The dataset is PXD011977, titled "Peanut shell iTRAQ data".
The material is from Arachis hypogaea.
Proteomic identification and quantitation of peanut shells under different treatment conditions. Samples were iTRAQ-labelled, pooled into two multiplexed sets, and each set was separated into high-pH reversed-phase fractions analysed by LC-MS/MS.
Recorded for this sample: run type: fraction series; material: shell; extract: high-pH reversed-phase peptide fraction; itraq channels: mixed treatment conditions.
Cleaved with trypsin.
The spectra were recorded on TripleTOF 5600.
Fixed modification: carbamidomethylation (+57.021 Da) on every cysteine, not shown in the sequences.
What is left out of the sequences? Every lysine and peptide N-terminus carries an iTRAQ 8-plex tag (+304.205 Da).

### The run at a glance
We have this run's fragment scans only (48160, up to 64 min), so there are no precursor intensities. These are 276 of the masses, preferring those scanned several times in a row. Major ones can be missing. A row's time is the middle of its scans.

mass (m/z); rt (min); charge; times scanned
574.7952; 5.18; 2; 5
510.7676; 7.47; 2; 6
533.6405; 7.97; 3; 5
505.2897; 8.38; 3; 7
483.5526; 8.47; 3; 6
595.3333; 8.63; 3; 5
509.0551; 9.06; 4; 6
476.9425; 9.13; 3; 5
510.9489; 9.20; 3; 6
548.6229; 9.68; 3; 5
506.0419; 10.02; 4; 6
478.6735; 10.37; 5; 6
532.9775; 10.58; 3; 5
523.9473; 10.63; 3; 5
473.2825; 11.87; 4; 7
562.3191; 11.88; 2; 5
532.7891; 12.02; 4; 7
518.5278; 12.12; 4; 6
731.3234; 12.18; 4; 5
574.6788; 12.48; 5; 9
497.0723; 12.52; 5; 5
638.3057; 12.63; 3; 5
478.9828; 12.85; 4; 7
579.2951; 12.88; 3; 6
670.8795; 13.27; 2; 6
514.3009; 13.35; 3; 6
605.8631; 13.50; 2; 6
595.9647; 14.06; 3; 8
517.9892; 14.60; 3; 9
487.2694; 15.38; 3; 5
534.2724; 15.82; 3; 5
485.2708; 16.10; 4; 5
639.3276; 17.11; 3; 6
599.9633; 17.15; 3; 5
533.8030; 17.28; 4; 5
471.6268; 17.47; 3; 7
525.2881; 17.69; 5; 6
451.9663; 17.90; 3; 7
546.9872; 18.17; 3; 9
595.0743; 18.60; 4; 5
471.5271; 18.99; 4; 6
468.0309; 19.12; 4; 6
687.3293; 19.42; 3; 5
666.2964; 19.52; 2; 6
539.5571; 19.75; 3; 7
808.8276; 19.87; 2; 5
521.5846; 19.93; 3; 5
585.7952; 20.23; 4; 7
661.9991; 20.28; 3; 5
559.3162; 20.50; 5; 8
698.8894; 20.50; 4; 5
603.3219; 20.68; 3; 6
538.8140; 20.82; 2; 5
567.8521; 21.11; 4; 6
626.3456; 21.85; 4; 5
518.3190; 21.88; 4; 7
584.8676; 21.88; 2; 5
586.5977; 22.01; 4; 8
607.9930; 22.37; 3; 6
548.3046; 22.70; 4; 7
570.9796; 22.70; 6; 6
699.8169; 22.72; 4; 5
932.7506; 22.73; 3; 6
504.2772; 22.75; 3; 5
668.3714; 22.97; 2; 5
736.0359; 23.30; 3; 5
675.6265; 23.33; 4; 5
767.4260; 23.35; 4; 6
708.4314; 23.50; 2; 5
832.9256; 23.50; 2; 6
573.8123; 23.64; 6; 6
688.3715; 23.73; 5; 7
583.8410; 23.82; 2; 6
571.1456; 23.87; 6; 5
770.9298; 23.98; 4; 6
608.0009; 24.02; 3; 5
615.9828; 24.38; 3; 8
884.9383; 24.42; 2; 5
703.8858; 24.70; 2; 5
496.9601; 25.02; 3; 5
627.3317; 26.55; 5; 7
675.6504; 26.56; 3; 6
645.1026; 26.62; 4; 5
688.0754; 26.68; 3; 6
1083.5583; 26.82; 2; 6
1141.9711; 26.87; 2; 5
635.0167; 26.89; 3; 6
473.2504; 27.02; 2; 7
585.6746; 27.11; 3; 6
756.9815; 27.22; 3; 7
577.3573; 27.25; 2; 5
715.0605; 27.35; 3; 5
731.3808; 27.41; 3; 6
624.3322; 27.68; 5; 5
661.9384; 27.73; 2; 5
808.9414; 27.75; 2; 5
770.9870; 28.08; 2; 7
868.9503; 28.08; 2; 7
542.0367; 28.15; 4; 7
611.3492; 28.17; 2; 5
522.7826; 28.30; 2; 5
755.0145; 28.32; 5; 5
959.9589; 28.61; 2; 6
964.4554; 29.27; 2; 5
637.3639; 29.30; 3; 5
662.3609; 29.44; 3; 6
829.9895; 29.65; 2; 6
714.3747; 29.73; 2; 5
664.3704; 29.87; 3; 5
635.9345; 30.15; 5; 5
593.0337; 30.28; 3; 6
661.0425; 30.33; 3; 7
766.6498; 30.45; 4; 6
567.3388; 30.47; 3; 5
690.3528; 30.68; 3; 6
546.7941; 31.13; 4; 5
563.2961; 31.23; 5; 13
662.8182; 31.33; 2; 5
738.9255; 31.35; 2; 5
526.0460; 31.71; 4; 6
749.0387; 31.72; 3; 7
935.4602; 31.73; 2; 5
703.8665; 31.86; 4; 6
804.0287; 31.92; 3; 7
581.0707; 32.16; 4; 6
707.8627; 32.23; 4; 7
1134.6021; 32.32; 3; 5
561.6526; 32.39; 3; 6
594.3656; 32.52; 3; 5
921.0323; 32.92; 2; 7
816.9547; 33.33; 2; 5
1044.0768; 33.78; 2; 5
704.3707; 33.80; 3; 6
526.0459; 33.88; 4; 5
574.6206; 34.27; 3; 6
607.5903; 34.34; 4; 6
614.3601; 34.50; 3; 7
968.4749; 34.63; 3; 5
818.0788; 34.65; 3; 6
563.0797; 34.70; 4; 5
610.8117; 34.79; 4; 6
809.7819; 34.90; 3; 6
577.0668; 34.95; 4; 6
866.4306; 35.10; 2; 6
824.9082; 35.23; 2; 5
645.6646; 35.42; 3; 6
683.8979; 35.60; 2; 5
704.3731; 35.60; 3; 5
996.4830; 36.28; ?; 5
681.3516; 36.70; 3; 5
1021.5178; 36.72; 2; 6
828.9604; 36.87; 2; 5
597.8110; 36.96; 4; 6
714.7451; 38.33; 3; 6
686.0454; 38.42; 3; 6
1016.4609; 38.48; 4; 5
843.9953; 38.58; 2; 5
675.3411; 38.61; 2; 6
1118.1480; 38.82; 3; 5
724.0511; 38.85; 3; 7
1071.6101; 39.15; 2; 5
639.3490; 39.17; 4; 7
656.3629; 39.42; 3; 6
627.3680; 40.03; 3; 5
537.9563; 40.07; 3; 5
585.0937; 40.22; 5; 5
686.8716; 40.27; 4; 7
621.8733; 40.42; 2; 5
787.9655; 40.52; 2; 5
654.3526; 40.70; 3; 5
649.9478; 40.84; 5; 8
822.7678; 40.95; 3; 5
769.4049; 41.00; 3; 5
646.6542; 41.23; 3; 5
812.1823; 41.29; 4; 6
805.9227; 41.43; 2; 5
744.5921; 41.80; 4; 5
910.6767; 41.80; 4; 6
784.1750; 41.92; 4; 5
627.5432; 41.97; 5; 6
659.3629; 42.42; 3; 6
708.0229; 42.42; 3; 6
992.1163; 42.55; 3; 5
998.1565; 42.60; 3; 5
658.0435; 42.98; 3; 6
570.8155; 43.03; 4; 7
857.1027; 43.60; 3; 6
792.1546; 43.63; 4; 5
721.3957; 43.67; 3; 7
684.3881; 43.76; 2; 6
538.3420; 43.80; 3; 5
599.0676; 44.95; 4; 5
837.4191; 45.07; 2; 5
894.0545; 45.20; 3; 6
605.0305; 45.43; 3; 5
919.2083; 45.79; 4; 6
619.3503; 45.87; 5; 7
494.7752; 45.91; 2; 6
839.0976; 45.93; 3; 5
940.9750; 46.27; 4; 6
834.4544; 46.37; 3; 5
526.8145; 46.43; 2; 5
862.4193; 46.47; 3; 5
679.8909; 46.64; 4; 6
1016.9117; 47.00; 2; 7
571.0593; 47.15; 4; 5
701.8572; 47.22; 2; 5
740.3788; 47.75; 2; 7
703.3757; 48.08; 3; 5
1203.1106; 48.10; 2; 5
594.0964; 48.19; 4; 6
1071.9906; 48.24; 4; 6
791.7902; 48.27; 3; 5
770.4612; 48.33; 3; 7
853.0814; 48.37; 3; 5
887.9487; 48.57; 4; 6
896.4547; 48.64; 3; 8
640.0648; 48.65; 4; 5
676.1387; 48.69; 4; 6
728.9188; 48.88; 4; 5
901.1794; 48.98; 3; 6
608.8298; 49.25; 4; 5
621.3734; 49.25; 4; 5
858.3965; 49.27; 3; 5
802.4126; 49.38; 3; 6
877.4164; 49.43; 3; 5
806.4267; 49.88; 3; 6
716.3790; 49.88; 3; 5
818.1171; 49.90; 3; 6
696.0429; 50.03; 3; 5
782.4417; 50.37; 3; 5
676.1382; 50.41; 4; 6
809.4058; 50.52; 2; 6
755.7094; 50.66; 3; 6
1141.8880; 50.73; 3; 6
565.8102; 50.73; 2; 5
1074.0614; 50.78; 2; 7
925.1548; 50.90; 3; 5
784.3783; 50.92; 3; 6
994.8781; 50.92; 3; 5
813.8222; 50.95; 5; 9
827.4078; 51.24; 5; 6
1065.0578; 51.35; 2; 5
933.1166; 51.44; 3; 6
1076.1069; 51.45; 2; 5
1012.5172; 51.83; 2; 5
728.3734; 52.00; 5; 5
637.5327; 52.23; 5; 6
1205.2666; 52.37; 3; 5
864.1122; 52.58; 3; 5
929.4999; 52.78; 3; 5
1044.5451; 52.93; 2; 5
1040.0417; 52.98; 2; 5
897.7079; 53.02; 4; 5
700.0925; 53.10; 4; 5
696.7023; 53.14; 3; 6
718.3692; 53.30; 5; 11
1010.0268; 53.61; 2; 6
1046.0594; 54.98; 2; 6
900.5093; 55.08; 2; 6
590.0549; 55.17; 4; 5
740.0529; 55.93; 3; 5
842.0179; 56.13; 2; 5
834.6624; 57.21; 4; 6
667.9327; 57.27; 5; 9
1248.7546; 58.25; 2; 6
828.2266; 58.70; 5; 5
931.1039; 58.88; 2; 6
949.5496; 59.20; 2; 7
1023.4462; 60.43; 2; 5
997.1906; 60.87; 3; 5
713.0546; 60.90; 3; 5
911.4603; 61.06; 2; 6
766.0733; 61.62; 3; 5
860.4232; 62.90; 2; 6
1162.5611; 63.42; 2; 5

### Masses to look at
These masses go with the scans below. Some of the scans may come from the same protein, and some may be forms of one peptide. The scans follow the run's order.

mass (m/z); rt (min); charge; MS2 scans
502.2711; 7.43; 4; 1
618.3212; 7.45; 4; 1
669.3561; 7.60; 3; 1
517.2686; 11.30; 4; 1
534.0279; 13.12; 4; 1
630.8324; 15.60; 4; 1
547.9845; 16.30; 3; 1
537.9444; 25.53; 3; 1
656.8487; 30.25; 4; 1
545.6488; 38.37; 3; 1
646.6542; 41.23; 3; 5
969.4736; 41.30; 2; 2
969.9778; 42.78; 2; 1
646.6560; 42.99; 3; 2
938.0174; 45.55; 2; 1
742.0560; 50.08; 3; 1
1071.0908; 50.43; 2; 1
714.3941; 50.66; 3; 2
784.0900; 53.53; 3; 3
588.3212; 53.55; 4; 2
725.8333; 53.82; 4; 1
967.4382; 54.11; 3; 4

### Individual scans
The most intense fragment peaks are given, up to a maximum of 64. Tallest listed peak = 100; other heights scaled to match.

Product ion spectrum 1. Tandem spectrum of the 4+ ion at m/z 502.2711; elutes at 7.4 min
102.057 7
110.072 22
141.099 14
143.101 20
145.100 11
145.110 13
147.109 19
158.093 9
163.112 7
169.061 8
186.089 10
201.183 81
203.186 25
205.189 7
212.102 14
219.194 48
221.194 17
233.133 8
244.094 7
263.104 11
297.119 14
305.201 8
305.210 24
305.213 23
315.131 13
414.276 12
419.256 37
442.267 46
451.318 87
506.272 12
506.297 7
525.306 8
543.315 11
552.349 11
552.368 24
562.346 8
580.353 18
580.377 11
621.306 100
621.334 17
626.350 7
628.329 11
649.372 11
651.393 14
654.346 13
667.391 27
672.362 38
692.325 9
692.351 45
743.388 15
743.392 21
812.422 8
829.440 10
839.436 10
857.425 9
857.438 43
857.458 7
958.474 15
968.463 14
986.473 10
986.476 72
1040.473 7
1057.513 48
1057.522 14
Rank 1: HTEANEALANAEK
Chance of being right: 99%
Also possible: none in contention
Annotated peaks:
y1: 451.32
y2: 580.35
y3: 651.39
b1: 442.27
b2: 543.32
b3: 672.36
b4: 743.39
b5: 857.44
b6: 986.48
b7: 1057.52
y2-H2O: 562.35
b2-H2O: 525.31
b3-H2O: 654.35
b5-H2O: 839.44
b6-H2O: 968.46
b7-NH3: 1040.47
a1: 414.28
a5: 829.44
imm(H): 110.07
tag ion: 305.21

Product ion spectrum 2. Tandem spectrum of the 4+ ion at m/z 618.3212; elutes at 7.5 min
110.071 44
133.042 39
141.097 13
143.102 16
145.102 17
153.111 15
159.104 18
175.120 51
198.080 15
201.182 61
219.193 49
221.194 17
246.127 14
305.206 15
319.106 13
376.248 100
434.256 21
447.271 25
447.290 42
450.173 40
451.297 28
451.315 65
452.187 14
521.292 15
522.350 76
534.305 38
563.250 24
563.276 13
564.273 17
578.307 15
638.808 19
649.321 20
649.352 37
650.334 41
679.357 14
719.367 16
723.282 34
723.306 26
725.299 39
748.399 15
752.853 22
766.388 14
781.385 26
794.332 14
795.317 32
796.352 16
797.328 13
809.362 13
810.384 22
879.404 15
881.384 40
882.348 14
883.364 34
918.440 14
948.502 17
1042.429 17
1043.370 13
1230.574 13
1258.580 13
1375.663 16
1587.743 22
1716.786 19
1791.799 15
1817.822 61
Rank 1: ESTGSGTNTHVETETLAK
Chance of being right: 99%
Also possible: none in contention
Annotated peaks:
y1: 451.32
y2: 522.35
b1: 434.26
b2: 521.29
b4: 679.36
b5: 766.39
b10++: 638.81
b11: 1375.66
b12++: 752.85
b15++: 918.44
b10-H2O: 1258.58
b13-H2O: 1587.74
b14-H2O: 1716.79
b15-H2O: 1817.82
imm(H): 110.07

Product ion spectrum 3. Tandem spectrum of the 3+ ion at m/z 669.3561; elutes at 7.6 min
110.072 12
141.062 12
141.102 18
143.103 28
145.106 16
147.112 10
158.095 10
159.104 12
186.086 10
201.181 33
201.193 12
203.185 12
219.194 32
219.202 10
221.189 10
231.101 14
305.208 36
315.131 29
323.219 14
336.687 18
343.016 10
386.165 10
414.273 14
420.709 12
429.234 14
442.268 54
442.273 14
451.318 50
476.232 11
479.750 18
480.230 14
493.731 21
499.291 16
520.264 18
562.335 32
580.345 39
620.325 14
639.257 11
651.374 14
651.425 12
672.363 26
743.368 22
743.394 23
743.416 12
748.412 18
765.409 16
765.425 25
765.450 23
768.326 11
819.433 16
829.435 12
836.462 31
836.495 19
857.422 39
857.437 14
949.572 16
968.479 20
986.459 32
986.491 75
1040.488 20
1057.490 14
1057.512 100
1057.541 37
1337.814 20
The same neutral mass as scan 1, in a different charge state and at about the same time. The peaks in common include that scan's b1, b3, b4, b5, b6, b7 and y1.
Rank 1: HTEANEALANAEK
Chance of being right: 99%
Also possible: none in contention
Annotated peaks:
y1: 451.32
y4: 765.45
y5: 836.46
y6: 949.57
b1: 442.27
b3: 672.36
b3++: 336.69
b4: 743.39
b5: 857.44
b6: 986.49
b7: 1057.51
y4-NH3: 748.41
b5-NH3++: 420.71
b6-H2O: 968.48
b7-NH3: 1040.49
b7-H2O++: 520.26
a1: 414.27
int EAN: 315.13
int ANEA: 386.17
imm(H): 110.07

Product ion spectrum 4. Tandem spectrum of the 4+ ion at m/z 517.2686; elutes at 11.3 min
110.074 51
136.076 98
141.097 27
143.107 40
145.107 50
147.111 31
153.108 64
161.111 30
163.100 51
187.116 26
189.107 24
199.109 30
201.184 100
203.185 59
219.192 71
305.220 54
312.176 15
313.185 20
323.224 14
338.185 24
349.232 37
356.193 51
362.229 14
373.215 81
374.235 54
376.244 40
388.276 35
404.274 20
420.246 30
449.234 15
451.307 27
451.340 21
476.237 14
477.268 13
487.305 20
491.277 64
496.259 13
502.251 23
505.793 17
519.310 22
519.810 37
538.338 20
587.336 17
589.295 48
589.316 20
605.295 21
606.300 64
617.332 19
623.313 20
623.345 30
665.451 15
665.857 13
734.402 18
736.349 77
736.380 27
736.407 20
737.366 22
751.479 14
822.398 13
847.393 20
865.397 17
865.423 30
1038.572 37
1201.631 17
Rank 1: ADDKYEFSEPTR
Chance of being right: 99%
Also possible: none in contention
Annotated peaks:
y3: 373.22
y3++: 187.12
y5: 589.30
y6: 736.35
y7: 865.40
b1: 376.24
b2: 491.28
b3: 606.30
b4++: 519.81
b6++: 665.86
y3-NH3: 356.19
y7-H2O: 847.39
imm(Y): 136.08

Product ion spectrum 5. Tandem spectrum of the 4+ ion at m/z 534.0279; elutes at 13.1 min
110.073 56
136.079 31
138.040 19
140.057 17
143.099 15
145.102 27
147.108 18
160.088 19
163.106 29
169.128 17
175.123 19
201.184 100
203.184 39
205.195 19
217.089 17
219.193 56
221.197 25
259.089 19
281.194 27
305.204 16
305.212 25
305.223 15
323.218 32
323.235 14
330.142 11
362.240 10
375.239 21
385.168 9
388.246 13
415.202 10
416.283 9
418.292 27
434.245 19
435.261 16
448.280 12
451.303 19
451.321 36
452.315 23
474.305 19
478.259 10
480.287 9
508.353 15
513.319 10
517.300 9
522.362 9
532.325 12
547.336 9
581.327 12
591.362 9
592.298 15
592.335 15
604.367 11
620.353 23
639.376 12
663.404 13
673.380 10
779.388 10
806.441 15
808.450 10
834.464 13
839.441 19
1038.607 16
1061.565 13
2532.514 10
Rank 1: not identified

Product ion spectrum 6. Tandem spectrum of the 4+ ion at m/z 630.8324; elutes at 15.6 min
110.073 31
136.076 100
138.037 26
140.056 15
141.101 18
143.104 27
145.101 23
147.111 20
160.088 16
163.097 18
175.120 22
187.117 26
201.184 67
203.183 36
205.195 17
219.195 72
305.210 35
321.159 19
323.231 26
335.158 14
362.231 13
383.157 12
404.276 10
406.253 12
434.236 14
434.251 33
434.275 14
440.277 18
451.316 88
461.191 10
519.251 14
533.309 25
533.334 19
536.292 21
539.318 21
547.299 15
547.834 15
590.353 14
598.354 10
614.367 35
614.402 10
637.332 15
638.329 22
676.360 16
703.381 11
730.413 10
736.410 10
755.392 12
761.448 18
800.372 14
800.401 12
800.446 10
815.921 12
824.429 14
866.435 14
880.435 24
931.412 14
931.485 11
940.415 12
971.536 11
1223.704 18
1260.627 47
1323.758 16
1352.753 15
Rank 1: EVEKEEYN[Deamidated]EFYK
Chance of being right: 75%
Also possible: EVEKEEYNEFYK with an M+1 precursor, 20%
A deamidated peptide is hard to tell from a heavier isotope of the unmodified one.
Annotated peaks under the best match:
y1: 451.32
y3: 761.45
b1: 434.25
b4++: 547.83
b5: 1223.70
b6: 1352.75
b8++: 815.92
b9++: 880.44
b4-NH3++: 539.32
a1: 406.25
imm(Y): 136.08
tag ion: 305.21

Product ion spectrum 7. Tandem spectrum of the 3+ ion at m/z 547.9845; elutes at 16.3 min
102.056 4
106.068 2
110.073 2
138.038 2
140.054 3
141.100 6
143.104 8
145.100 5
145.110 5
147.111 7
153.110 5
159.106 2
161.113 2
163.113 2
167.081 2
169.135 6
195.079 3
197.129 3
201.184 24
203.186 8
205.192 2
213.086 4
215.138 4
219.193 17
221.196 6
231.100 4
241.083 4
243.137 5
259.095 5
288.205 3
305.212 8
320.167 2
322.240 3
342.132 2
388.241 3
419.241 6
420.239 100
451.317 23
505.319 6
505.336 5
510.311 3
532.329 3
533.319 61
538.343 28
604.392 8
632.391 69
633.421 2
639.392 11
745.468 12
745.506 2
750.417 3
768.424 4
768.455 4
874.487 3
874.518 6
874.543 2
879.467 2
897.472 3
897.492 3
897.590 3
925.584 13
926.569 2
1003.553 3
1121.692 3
Rank 1: DIVIEETSK
Chance of being right: 99%
Also possible: none in contention
Annotated peaks:
y1: 451.32
y2: 538.34
y3: 639.39
y4: 768.46
y5: 897.49
b1: 420.24
b2: 533.32
b3: 632.39
b4: 745.47
b5: 874.52
b6: 1003.55
y4-H2O: 750.42
y5-H2O: 879.47
a2: 505.34
a3: 604.39
imm(E): 102.06
tag ion: 305.21

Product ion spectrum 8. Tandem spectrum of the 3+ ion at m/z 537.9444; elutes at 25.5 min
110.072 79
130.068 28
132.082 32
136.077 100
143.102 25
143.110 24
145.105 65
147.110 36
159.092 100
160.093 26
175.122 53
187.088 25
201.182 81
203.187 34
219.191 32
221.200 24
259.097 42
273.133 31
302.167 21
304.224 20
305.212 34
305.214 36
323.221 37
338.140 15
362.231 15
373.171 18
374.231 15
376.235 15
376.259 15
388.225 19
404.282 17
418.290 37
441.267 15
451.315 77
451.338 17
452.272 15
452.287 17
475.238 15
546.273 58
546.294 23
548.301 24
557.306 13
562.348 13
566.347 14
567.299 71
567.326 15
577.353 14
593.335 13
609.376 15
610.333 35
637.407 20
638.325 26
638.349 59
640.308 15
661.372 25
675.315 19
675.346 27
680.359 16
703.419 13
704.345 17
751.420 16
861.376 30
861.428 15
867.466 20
Rank 1: FN[Deamidated]ALWEAHYR
Chance of being right: 99%
Also possible: none in contention
Annotated peaks:
y1: 175.12
y3: 475.24
y4: 546.27
y5: 675.32
b1: 452.29
b2: 567.30
b3: 638.35
b4: 751.42
a3: 610.33
int EAH: 338.14
imm(H): 110.07
imm(Y): 136.08
imm(W): 159.09
tag ion: 305.21

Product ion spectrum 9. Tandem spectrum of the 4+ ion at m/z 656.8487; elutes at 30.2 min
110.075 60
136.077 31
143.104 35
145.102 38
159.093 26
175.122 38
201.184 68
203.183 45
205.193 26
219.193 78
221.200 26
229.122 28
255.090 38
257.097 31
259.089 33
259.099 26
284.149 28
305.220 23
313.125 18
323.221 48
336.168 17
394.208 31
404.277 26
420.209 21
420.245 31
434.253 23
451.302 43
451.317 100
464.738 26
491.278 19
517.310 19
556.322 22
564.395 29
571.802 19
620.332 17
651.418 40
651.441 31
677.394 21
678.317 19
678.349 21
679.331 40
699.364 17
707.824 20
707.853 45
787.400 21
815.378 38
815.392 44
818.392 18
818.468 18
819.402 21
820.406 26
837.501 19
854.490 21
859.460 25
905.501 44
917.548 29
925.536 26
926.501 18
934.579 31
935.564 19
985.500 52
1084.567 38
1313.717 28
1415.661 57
Rank 1: DGSGGHLGVGASDFQPWSLK with an M+1 precursor
Chance of being right: 98%
Also possible: none in contention
Annotated peaks:
y1: 451.32
y2: 564.40
y3: 651.44
y4: 837.50
y5: 934.58
b1: 420.25
b5: 678.35
b6: 815.39
b7++: 464.74
b8: 985.50
b9: 1084.57
b13++: 707.85
y5-NH3: 917.55
a6: 787.40
imm(W): 159.09

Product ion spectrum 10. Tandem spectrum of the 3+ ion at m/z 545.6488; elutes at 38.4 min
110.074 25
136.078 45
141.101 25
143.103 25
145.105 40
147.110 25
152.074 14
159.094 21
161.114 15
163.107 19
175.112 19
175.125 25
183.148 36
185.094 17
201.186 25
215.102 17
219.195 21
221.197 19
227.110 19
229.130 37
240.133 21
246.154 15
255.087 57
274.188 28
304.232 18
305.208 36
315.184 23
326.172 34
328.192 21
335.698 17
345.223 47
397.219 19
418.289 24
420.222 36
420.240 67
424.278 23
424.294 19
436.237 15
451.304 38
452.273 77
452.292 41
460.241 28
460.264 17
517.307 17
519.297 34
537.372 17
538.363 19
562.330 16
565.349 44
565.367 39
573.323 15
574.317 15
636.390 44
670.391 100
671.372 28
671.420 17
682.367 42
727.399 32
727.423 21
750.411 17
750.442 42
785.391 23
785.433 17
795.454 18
Rank 1: DVYLLNLPEVR
Chance of being right: 90%
Also possible: none in contention
Annotated peaks:
y2: 274.19
y6: 727.40
b1: 420.24
b3: 682.37
b4: 795.45
imm(Y): 136.08

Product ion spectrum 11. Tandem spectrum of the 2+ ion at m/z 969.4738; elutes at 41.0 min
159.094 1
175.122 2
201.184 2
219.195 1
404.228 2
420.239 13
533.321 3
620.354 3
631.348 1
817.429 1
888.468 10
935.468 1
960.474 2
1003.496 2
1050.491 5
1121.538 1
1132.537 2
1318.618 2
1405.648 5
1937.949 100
Rank 1: DLSWEDAWNITQR
Chance of being right: 99%
Also possible: none in contention
Annotated peaks:
y1: 175.12
y3: 404.23
y5: 631.35
y6: 817.43
y7: 888.47
y8: 1003.50
y9: 1132.54
y10: 1318.62
y11: 1405.65
b1: 420.24
b2: 533.32
b3: 620.35
b5: 935.47
b6: 1050.49
b7: 1121.54
prec-H2O++: 960.47
imm(W): 159.09

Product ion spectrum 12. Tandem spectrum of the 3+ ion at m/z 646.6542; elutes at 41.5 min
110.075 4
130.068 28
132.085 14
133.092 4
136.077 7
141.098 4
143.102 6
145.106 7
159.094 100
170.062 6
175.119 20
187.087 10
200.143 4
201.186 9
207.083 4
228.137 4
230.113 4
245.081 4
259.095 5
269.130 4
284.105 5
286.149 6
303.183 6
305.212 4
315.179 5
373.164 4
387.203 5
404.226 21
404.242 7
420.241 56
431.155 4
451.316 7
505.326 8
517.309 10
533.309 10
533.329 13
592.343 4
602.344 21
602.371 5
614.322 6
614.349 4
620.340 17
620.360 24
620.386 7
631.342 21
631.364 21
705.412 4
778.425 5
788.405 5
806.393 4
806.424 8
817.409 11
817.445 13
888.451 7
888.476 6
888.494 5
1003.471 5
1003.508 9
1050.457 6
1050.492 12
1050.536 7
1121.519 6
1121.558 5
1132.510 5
Same neutral mass as scan 11, at another charge. Recurring here: that scan's b6, b7, y1, y3, y5, y6, y7 and y8.
Rank 1: DLSWEDAWNITQR
Chance of being right: 99%
Also possible: none in contention
Annotated peaks:
y1: 175.12
y2: 303.18
y3: 404.23
y4: 517.31
y5: 631.34
y6: 817.45
y7: 888.48
y8: 1003.51
b1: 420.24
b2: 533.33
b3: 620.36
b4: 806.42
b6: 1050.49
b7: 1121.56
y2-NH3: 286.15
y3-NH3: 387.20
y5-NH3: 614.32
b3-H2O: 602.34
a2: 505.33
int NI: 228.14
int TQ: 230.11
int WED: 431.16
imm(W): 159.09
tag ion: 305.21

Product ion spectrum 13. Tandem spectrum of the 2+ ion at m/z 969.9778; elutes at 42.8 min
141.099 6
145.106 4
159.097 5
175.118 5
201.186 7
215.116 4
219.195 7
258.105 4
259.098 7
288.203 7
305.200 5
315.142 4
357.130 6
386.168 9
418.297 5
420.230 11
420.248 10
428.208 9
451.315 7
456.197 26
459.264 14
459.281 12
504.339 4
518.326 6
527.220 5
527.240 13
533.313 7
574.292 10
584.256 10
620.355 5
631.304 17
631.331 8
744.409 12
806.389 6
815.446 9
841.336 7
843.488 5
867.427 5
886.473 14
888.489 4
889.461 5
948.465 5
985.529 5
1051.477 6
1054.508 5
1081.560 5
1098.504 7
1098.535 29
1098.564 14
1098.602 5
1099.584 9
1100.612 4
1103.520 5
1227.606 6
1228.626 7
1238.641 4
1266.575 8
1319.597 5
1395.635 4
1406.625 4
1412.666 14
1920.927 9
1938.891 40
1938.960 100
Rank 1: DLSWEDAWN[Deamidated]ITQR
Chance of being right: 15%
Also possible: DLSWEDAWNITQ[Deamidated]R, 15%
These differ only in where the modification sits.
Annotated peaks under the best match:
y1: 175.12
y7: 889.46
y10: 1319.60
y11: 1406.63
b1: 420.25
b2: 533.31
b3: 620.36
b7-H2O: 1103.52

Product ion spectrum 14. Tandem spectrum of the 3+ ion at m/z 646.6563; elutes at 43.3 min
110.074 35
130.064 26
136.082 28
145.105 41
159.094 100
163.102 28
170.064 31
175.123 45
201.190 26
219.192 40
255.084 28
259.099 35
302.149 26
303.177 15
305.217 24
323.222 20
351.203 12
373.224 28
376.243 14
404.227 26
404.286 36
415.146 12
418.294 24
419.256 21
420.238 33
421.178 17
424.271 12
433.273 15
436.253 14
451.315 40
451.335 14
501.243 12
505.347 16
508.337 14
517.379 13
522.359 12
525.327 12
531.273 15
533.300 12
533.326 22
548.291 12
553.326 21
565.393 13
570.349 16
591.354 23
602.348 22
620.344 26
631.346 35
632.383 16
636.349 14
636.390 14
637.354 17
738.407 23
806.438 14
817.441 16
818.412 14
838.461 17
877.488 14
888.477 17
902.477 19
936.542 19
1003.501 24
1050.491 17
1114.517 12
The same precursor as scan 12, but 2 min later. The peaks in common include scan 12's b4, b6, y2, y3, y5, y6, y7 and y8.
Rank 1: DLSWEDAWNITQR
Chance of being right: 99%
Also possible: none in contention
Annotated peaks:
y2: 303.18
y3: 404.23
y5: 631.35
y6: 817.44
y7: 888.48
y8: 1003.50
b1: 420.24
b2: 533.33
b3: 620.34
b4: 806.44
b6: 1050.49
y9-H2O: 1114.52
b3-H2O: 602.35
imm(W): 159.09

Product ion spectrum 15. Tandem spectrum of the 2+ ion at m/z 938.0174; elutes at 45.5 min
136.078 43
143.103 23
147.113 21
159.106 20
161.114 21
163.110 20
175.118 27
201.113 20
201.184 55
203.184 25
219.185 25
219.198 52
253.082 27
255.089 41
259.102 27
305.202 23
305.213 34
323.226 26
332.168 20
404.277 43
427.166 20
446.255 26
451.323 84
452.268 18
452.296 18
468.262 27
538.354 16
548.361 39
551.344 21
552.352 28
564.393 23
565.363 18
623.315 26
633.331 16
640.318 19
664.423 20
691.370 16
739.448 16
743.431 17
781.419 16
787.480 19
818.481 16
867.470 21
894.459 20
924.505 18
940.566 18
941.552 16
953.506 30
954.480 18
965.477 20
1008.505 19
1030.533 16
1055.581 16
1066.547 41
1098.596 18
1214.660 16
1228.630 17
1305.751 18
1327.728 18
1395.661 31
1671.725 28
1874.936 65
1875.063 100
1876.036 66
Rank 1: unassigned

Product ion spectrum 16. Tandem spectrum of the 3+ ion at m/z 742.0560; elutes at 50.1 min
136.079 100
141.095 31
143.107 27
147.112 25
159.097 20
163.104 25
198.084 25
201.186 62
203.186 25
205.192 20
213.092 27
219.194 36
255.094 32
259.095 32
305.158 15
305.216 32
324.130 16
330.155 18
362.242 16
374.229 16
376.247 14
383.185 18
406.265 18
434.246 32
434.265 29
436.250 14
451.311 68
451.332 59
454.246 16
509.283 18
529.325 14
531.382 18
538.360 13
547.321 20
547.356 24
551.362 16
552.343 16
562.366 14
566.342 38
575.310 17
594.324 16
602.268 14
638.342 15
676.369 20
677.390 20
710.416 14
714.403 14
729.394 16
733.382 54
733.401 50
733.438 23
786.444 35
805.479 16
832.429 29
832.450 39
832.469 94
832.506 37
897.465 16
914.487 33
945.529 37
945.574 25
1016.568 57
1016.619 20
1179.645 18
Rank 1: ELEGVIAYMQGYDK
Chance of being right: 99%
Also possible: none in contention
Annotated peaks:
y1: 451.31
y2: 566.34
y3: 729.39
y4: 786.44
y5: 914.49
b3: 676.37
b4: 733.40
b5: 832.47
b6: 945.57
b8: 1179.65
y5-NH3: 897.47
b2-H2O: 529.33
a1: 406.27

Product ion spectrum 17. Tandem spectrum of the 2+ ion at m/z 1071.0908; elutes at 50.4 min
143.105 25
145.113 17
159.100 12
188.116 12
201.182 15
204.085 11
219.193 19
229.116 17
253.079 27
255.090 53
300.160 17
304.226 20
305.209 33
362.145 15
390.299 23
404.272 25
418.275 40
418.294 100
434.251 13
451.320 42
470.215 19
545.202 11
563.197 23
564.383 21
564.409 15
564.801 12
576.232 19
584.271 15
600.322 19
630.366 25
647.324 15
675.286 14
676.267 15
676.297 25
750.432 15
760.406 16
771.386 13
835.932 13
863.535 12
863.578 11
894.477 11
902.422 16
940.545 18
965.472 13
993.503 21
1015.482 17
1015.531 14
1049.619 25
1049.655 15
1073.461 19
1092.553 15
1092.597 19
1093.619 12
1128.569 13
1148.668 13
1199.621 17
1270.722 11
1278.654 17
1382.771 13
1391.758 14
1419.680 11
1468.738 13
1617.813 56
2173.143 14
Rank 1: LPDEYAVWLGEIK
Chance of being right: 99%
Also possible: none in contention
Annotated peaks:
y1: 451.32
y2: 564.41
y5: 863.54
y6: 1049.62
y7: 1148.67
y9: 1382.77
b1: 418.29
b3: 630.37
b6: 993.50
b7: 1092.60
b8: 1278.65
b9: 1391.76
a1: 390.30
tag ion: 305.21

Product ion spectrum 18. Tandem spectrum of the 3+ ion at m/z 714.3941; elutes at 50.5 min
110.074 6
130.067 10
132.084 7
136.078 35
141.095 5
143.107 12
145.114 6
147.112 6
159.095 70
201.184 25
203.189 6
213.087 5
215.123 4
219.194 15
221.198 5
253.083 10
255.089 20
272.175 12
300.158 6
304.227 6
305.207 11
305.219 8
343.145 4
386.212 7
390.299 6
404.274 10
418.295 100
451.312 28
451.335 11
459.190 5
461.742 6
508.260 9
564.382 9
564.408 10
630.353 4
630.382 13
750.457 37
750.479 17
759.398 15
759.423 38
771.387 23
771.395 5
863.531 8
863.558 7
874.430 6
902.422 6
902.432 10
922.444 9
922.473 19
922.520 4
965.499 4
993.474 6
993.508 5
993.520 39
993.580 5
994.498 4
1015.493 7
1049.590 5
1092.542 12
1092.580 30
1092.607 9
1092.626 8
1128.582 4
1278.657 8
The same neutral mass as scan 17, at another charge and at about the same time. Shared peaks include scan 17's b1, b6, b7, b8, y1 and y2.
Rank 1: LPDEYAVWLGEIK
Chance of being right: 99%
Also possible: none in contention
Annotated peaks:
y1: 451.31
y2: 564.41
y4: 750.46
y5: 863.56
b1: 418.30
b3: 630.38
b4: 759.42
b5: 922.47
b6: 993.52
b7: 1092.58
b8: 1278.66
a1: 390.30
int PD: 213.09
imm(Y): 136.08

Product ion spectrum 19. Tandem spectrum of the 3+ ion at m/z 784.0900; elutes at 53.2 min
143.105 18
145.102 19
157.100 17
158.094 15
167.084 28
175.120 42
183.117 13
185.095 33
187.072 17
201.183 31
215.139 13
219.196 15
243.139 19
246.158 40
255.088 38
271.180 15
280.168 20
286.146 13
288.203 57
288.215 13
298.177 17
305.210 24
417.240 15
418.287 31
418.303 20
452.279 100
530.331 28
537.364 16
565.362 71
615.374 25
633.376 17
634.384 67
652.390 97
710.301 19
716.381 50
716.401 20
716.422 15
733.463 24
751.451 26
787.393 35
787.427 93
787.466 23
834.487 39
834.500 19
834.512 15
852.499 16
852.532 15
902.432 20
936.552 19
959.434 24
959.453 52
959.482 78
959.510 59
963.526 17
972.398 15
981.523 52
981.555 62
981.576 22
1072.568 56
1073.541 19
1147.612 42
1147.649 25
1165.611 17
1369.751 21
Rank 1: FLSVTEPSLLGDAGELEIR
Chance of being right: 99%
Also possible: none in contention
Annotated peaks:
y1: 175.12
y2: 288.20
y3: 417.24
y4: 530.33
y6: 716.40
y7: 787.43
y9: 959.48
y10: 1072.57
y13: 1369.75
b1: 452.28
b2: 565.36
b3: 652.39
b4: 751.45
b5: 852.50
b6: 981.56
y1-NH3: 158.09
y2-NH3: 271.18
b3-H2O: 634.38
b4-H2O: 733.46
b5-H2O: 834.50
b8-H2O: 1147.61
a2: 537.36
int DA: 187.07
int PSL-H2O: 280.17
int PSL: 298.18
tag ion: 305.21

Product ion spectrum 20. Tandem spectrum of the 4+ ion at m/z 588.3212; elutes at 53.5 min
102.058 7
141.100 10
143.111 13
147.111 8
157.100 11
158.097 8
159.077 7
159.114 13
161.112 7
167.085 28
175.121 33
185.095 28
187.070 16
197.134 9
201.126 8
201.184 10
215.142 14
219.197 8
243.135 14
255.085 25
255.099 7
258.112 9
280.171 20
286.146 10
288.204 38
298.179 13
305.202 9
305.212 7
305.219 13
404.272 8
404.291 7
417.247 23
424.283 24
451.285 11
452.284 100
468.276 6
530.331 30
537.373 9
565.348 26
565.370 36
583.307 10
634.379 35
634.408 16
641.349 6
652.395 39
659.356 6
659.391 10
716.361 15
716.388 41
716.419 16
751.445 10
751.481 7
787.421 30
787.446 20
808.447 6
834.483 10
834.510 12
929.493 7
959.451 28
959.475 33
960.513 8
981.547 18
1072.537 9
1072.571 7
The same neutral mass as scan 19, in a different charge state and at about the same time. Recurring here: scan 19's y1, y2, y3, y4, y6, y7, y9 and y10.
Rank 1: FLSVTEPSLLGDAGELEIR
Chance of being right: 99%
Also possible: none in contention
Annotated peaks:
y1: 175.12
y2: 288.20
y3: 417.25
y4: 530.33
y6: 716.39
y7: 787.42
y9: 959.48
y10: 1072.57
b1: 452.28
b2: 565.37
b3: 652.40
b6: 981.55
y5-H2O: 641.35
b3-H2O: 634.38
b5-H2O: 834.51
a1: 424.28
a2: 537.37
int DA-CO: 159.08
int DA: 187.07
int EL: 243.14
int PSL: 298.18
int PSLLGD: 583.31
tag ion: 305.21

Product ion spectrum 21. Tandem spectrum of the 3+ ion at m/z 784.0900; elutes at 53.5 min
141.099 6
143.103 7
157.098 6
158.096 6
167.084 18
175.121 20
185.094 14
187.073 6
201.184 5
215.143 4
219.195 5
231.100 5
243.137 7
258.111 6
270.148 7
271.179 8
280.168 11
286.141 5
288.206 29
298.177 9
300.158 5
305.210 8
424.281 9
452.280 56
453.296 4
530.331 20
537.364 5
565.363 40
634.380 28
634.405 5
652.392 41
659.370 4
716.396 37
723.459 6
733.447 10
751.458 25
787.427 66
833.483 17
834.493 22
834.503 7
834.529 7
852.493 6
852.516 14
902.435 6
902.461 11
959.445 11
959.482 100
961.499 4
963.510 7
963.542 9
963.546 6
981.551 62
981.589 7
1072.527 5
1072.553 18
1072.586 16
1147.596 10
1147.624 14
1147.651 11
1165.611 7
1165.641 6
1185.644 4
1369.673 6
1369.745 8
The same precursor as scan 19 and at about the same time. The peaks in common include scan 19's y1, y2, y4, y6, y7, y9, y10 and y13.
Rank 1: FLSVTEPSLLGDAGELEIR
Chance of being right: 99%
Also possible: none in contention
Annotated peaks:
y1: 175.12
y2: 288.21
y4: 530.33
y5: 659.37
y6: 716.40
y7: 787.43
y8: 902.46
y9: 959.48
y10: 1072.55
y11: 1185.64
y13: 1369.75
b1: 452.28
b2: 565.36
b3: 652.39
b4: 751.46
b5: 852.52
b6: 981.55
b8: 1165.64
y2-NH3: 271.18
b3-H2O: 634.38
b4-H2O: 733.45
b5-H2O: 834.50
b6-H2O: 963.55
b8-H2O: 1147.62
a1: 424.28
a2: 537.36
int PS-CO: 157.10
int PS: 185.09
int DA: 187.07
int AGE: 258.11
int LGD: 286.14
int PSL: 298.18
int GEL: 300.16
tag ion: 305.21

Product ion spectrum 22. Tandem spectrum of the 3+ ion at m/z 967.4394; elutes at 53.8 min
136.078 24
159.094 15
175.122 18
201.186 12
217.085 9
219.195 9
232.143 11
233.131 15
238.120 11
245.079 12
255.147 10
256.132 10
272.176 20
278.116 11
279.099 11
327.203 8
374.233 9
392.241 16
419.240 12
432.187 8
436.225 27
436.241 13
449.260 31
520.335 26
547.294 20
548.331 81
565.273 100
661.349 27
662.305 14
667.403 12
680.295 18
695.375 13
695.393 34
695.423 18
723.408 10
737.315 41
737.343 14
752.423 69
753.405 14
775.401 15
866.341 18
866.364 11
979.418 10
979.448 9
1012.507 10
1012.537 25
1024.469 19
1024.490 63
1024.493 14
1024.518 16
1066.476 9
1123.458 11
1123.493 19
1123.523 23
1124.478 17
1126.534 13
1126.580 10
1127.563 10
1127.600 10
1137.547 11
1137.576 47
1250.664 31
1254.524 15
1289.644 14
Rank 1: SGVFGPYNYDELMGSLEGN[Deamidated]EGFGR
Chance of being right: 99%
Also possible: none in contention
Annotated peaks:
y1: 175.12
y2: 232.14
y4: 436.23
y5: 565.27
y6: 680.30
y7: 737.32
y8: 866.36
y9: 979.45
y10: 1066.48
y11: 1123.49
y12: 1254.52
b1: 392.24
b2: 449.26
b3: 548.33
b4: 695.39
b5: 752.42
b7: 1012.54
b8: 1126.58
b9: 1289.64
a3: 520.34
a4: 667.40
int YD: 279.10
int GPYN: 432.19
imm(Y): 136.08

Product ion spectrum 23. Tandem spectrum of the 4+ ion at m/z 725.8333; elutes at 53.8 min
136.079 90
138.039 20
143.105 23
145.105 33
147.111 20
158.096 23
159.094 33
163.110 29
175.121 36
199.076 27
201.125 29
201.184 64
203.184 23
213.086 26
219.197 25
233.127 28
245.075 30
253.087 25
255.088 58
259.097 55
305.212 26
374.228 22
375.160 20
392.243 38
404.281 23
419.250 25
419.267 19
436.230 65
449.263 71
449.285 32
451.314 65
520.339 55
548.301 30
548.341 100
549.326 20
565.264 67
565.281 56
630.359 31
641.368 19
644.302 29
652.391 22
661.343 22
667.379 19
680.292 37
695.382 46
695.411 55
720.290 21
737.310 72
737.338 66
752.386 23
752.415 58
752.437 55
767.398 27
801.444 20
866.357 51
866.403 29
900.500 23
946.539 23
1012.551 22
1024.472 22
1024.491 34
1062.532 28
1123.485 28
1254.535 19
The same neutral mass as scan 22, at another charge and at about the same time. The peaks in common include that scan's y1, y4, y5, y6, y7, y8, y11 and y12.
Rank 1: SGVFGPYNYDELMGSLEGN[Deamidated]EGFGR
Chance of being right: 98%
Also possible: none in contention
Annotated peaks:
y1: 175.12
y4: 436.23
y5: 565.28
y6: 680.29
y7: 737.31
y8: 866.36
y11: 1123.49
y12: 1254.54
b1: 392.24
b2: 449.26
b3: 548.34
b4: 695.41
b5: 752.42
b7: 1012.55
y1-NH3: 158.10
y7-NH3: 720.29
a3: 520.34
tag ion: 305.21

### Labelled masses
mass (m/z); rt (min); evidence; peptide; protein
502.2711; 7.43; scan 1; HTEANEALANAEK; Alpha-1,4 glucan phosphorylase (A0A445B2U3)
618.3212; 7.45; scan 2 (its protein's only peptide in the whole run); ESTGSGTNTHVETETLAK; Vacuolar protein sorting-associated protein (A0A445BPN8) (rests on one peptide)
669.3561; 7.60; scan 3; HTEANEALANAEK; Alpha-1,4 glucan phosphorylase (A0A445B2U3)
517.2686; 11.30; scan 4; ADDKYEFSEPTR; Histidine kinase/HSP90-like ATPase domain-containing protein (A0A444Z3X1)
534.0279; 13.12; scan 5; unknown; -
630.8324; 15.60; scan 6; EVEKEEYN[Deamidated]EFYK (uncertain); Histidine kinase/HSP90-like ATPase domain-containing protein (A0A444Z3X1)
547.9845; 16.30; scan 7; DIVIEETSK; Sucrose-phosphatase (A0A445E7P4)
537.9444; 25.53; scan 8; FN[Deamidated]ALWEAHYR; Sucrose-phosphatase (A0A445E7P4)
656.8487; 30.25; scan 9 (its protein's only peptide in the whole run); DGSGGHLGVGASDFQPWSLK with an M+1 precursor; V-type proton ATPase subunit S1/VOA1 transmembrane domain-containing protein (A0A445A7D3) (rests on one peptide)
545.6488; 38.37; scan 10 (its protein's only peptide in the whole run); DVYLLNLPEVR; Saccharopine dehydrogenase NADP binding domain-containing protein (A0A445A7F1) (rests on one peptide)
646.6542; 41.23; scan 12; DLSWEDAWNITQR; Alpha-1,4 glucan phosphorylase (A0A445B2U3)
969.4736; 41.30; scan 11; DLSWEDAWNITQR; Alpha-1,4 glucan phosphorylase (A0A445B2U3)
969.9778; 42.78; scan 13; DLSWEDAWN[Deamidated]ITQR (only a guess); Alpha-1,4 glucan phosphorylase (A0A445B2U3), if the peptide is right
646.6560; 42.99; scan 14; DLSWEDAWNITQR; Alpha-1,4 glucan phosphorylase (A0A445B2U3)
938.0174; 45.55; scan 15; unknown; -
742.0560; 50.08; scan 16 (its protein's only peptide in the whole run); ELEGVIAYMQGYDK; Patellin-6 (A0A445EAN9) (rests on one peptide)
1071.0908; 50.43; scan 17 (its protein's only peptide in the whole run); LPDEYAVWLGEIK; Xaa-Pro dipeptidase (A0A445A065) (rests on one peptide)
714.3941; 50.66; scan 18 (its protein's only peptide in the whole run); LPDEYAVWLGEIK; Xaa-Pro dipeptidase (A0A445A065) (rests on one peptide)
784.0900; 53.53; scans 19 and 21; FLSVTEPSLLGDAGELEIR; Histidine kinase/HSP90-like ATPase domain-containing protein (A0A444Z3X1)
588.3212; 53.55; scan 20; FLSVTEPSLLGDAGELEIR; Histidine kinase/HSP90-like ATPase domain-containing protein (A0A444Z3X1)
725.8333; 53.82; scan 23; SGVFGPYNYDELMGSLEGN[Deamidated]EGFGR; Alpha-1,4 glucan phosphorylase (A0A445B2U3)
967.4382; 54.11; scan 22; SGVFGPYNYDELMGSLEGN[Deamidated]EGFGR; Alpha-1,4 glucan phosphorylase (A0A445B2U3)

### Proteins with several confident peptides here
- Scans 1, 3, 11, 12, 14, 22 and 23: 3 peptides of Alpha-1,4 glucan phosphorylase (Ahy_A10g047551, A0A445B2U3). These scans cover residues 343-355, 434-446 and 892-915 of its 981 residues. Scan 13 may belong here too.
- Scans 4, 6, 19, 20 and 21: 3 peptides of Histidine kinase/HSP90-like ATPase domain-containing protein (Ahy_B05g076766, A0A444Z3X1). These scans cover residues 129-147, 268-279 and 355-366 of its 800 residues.
- Scans 7 and 8: 2 peptides of Sucrose-phosphatase (Ahy_A02g005746, A0A445E7P4). These scans cover residues 34-43 and 105-113 of its 255 residues.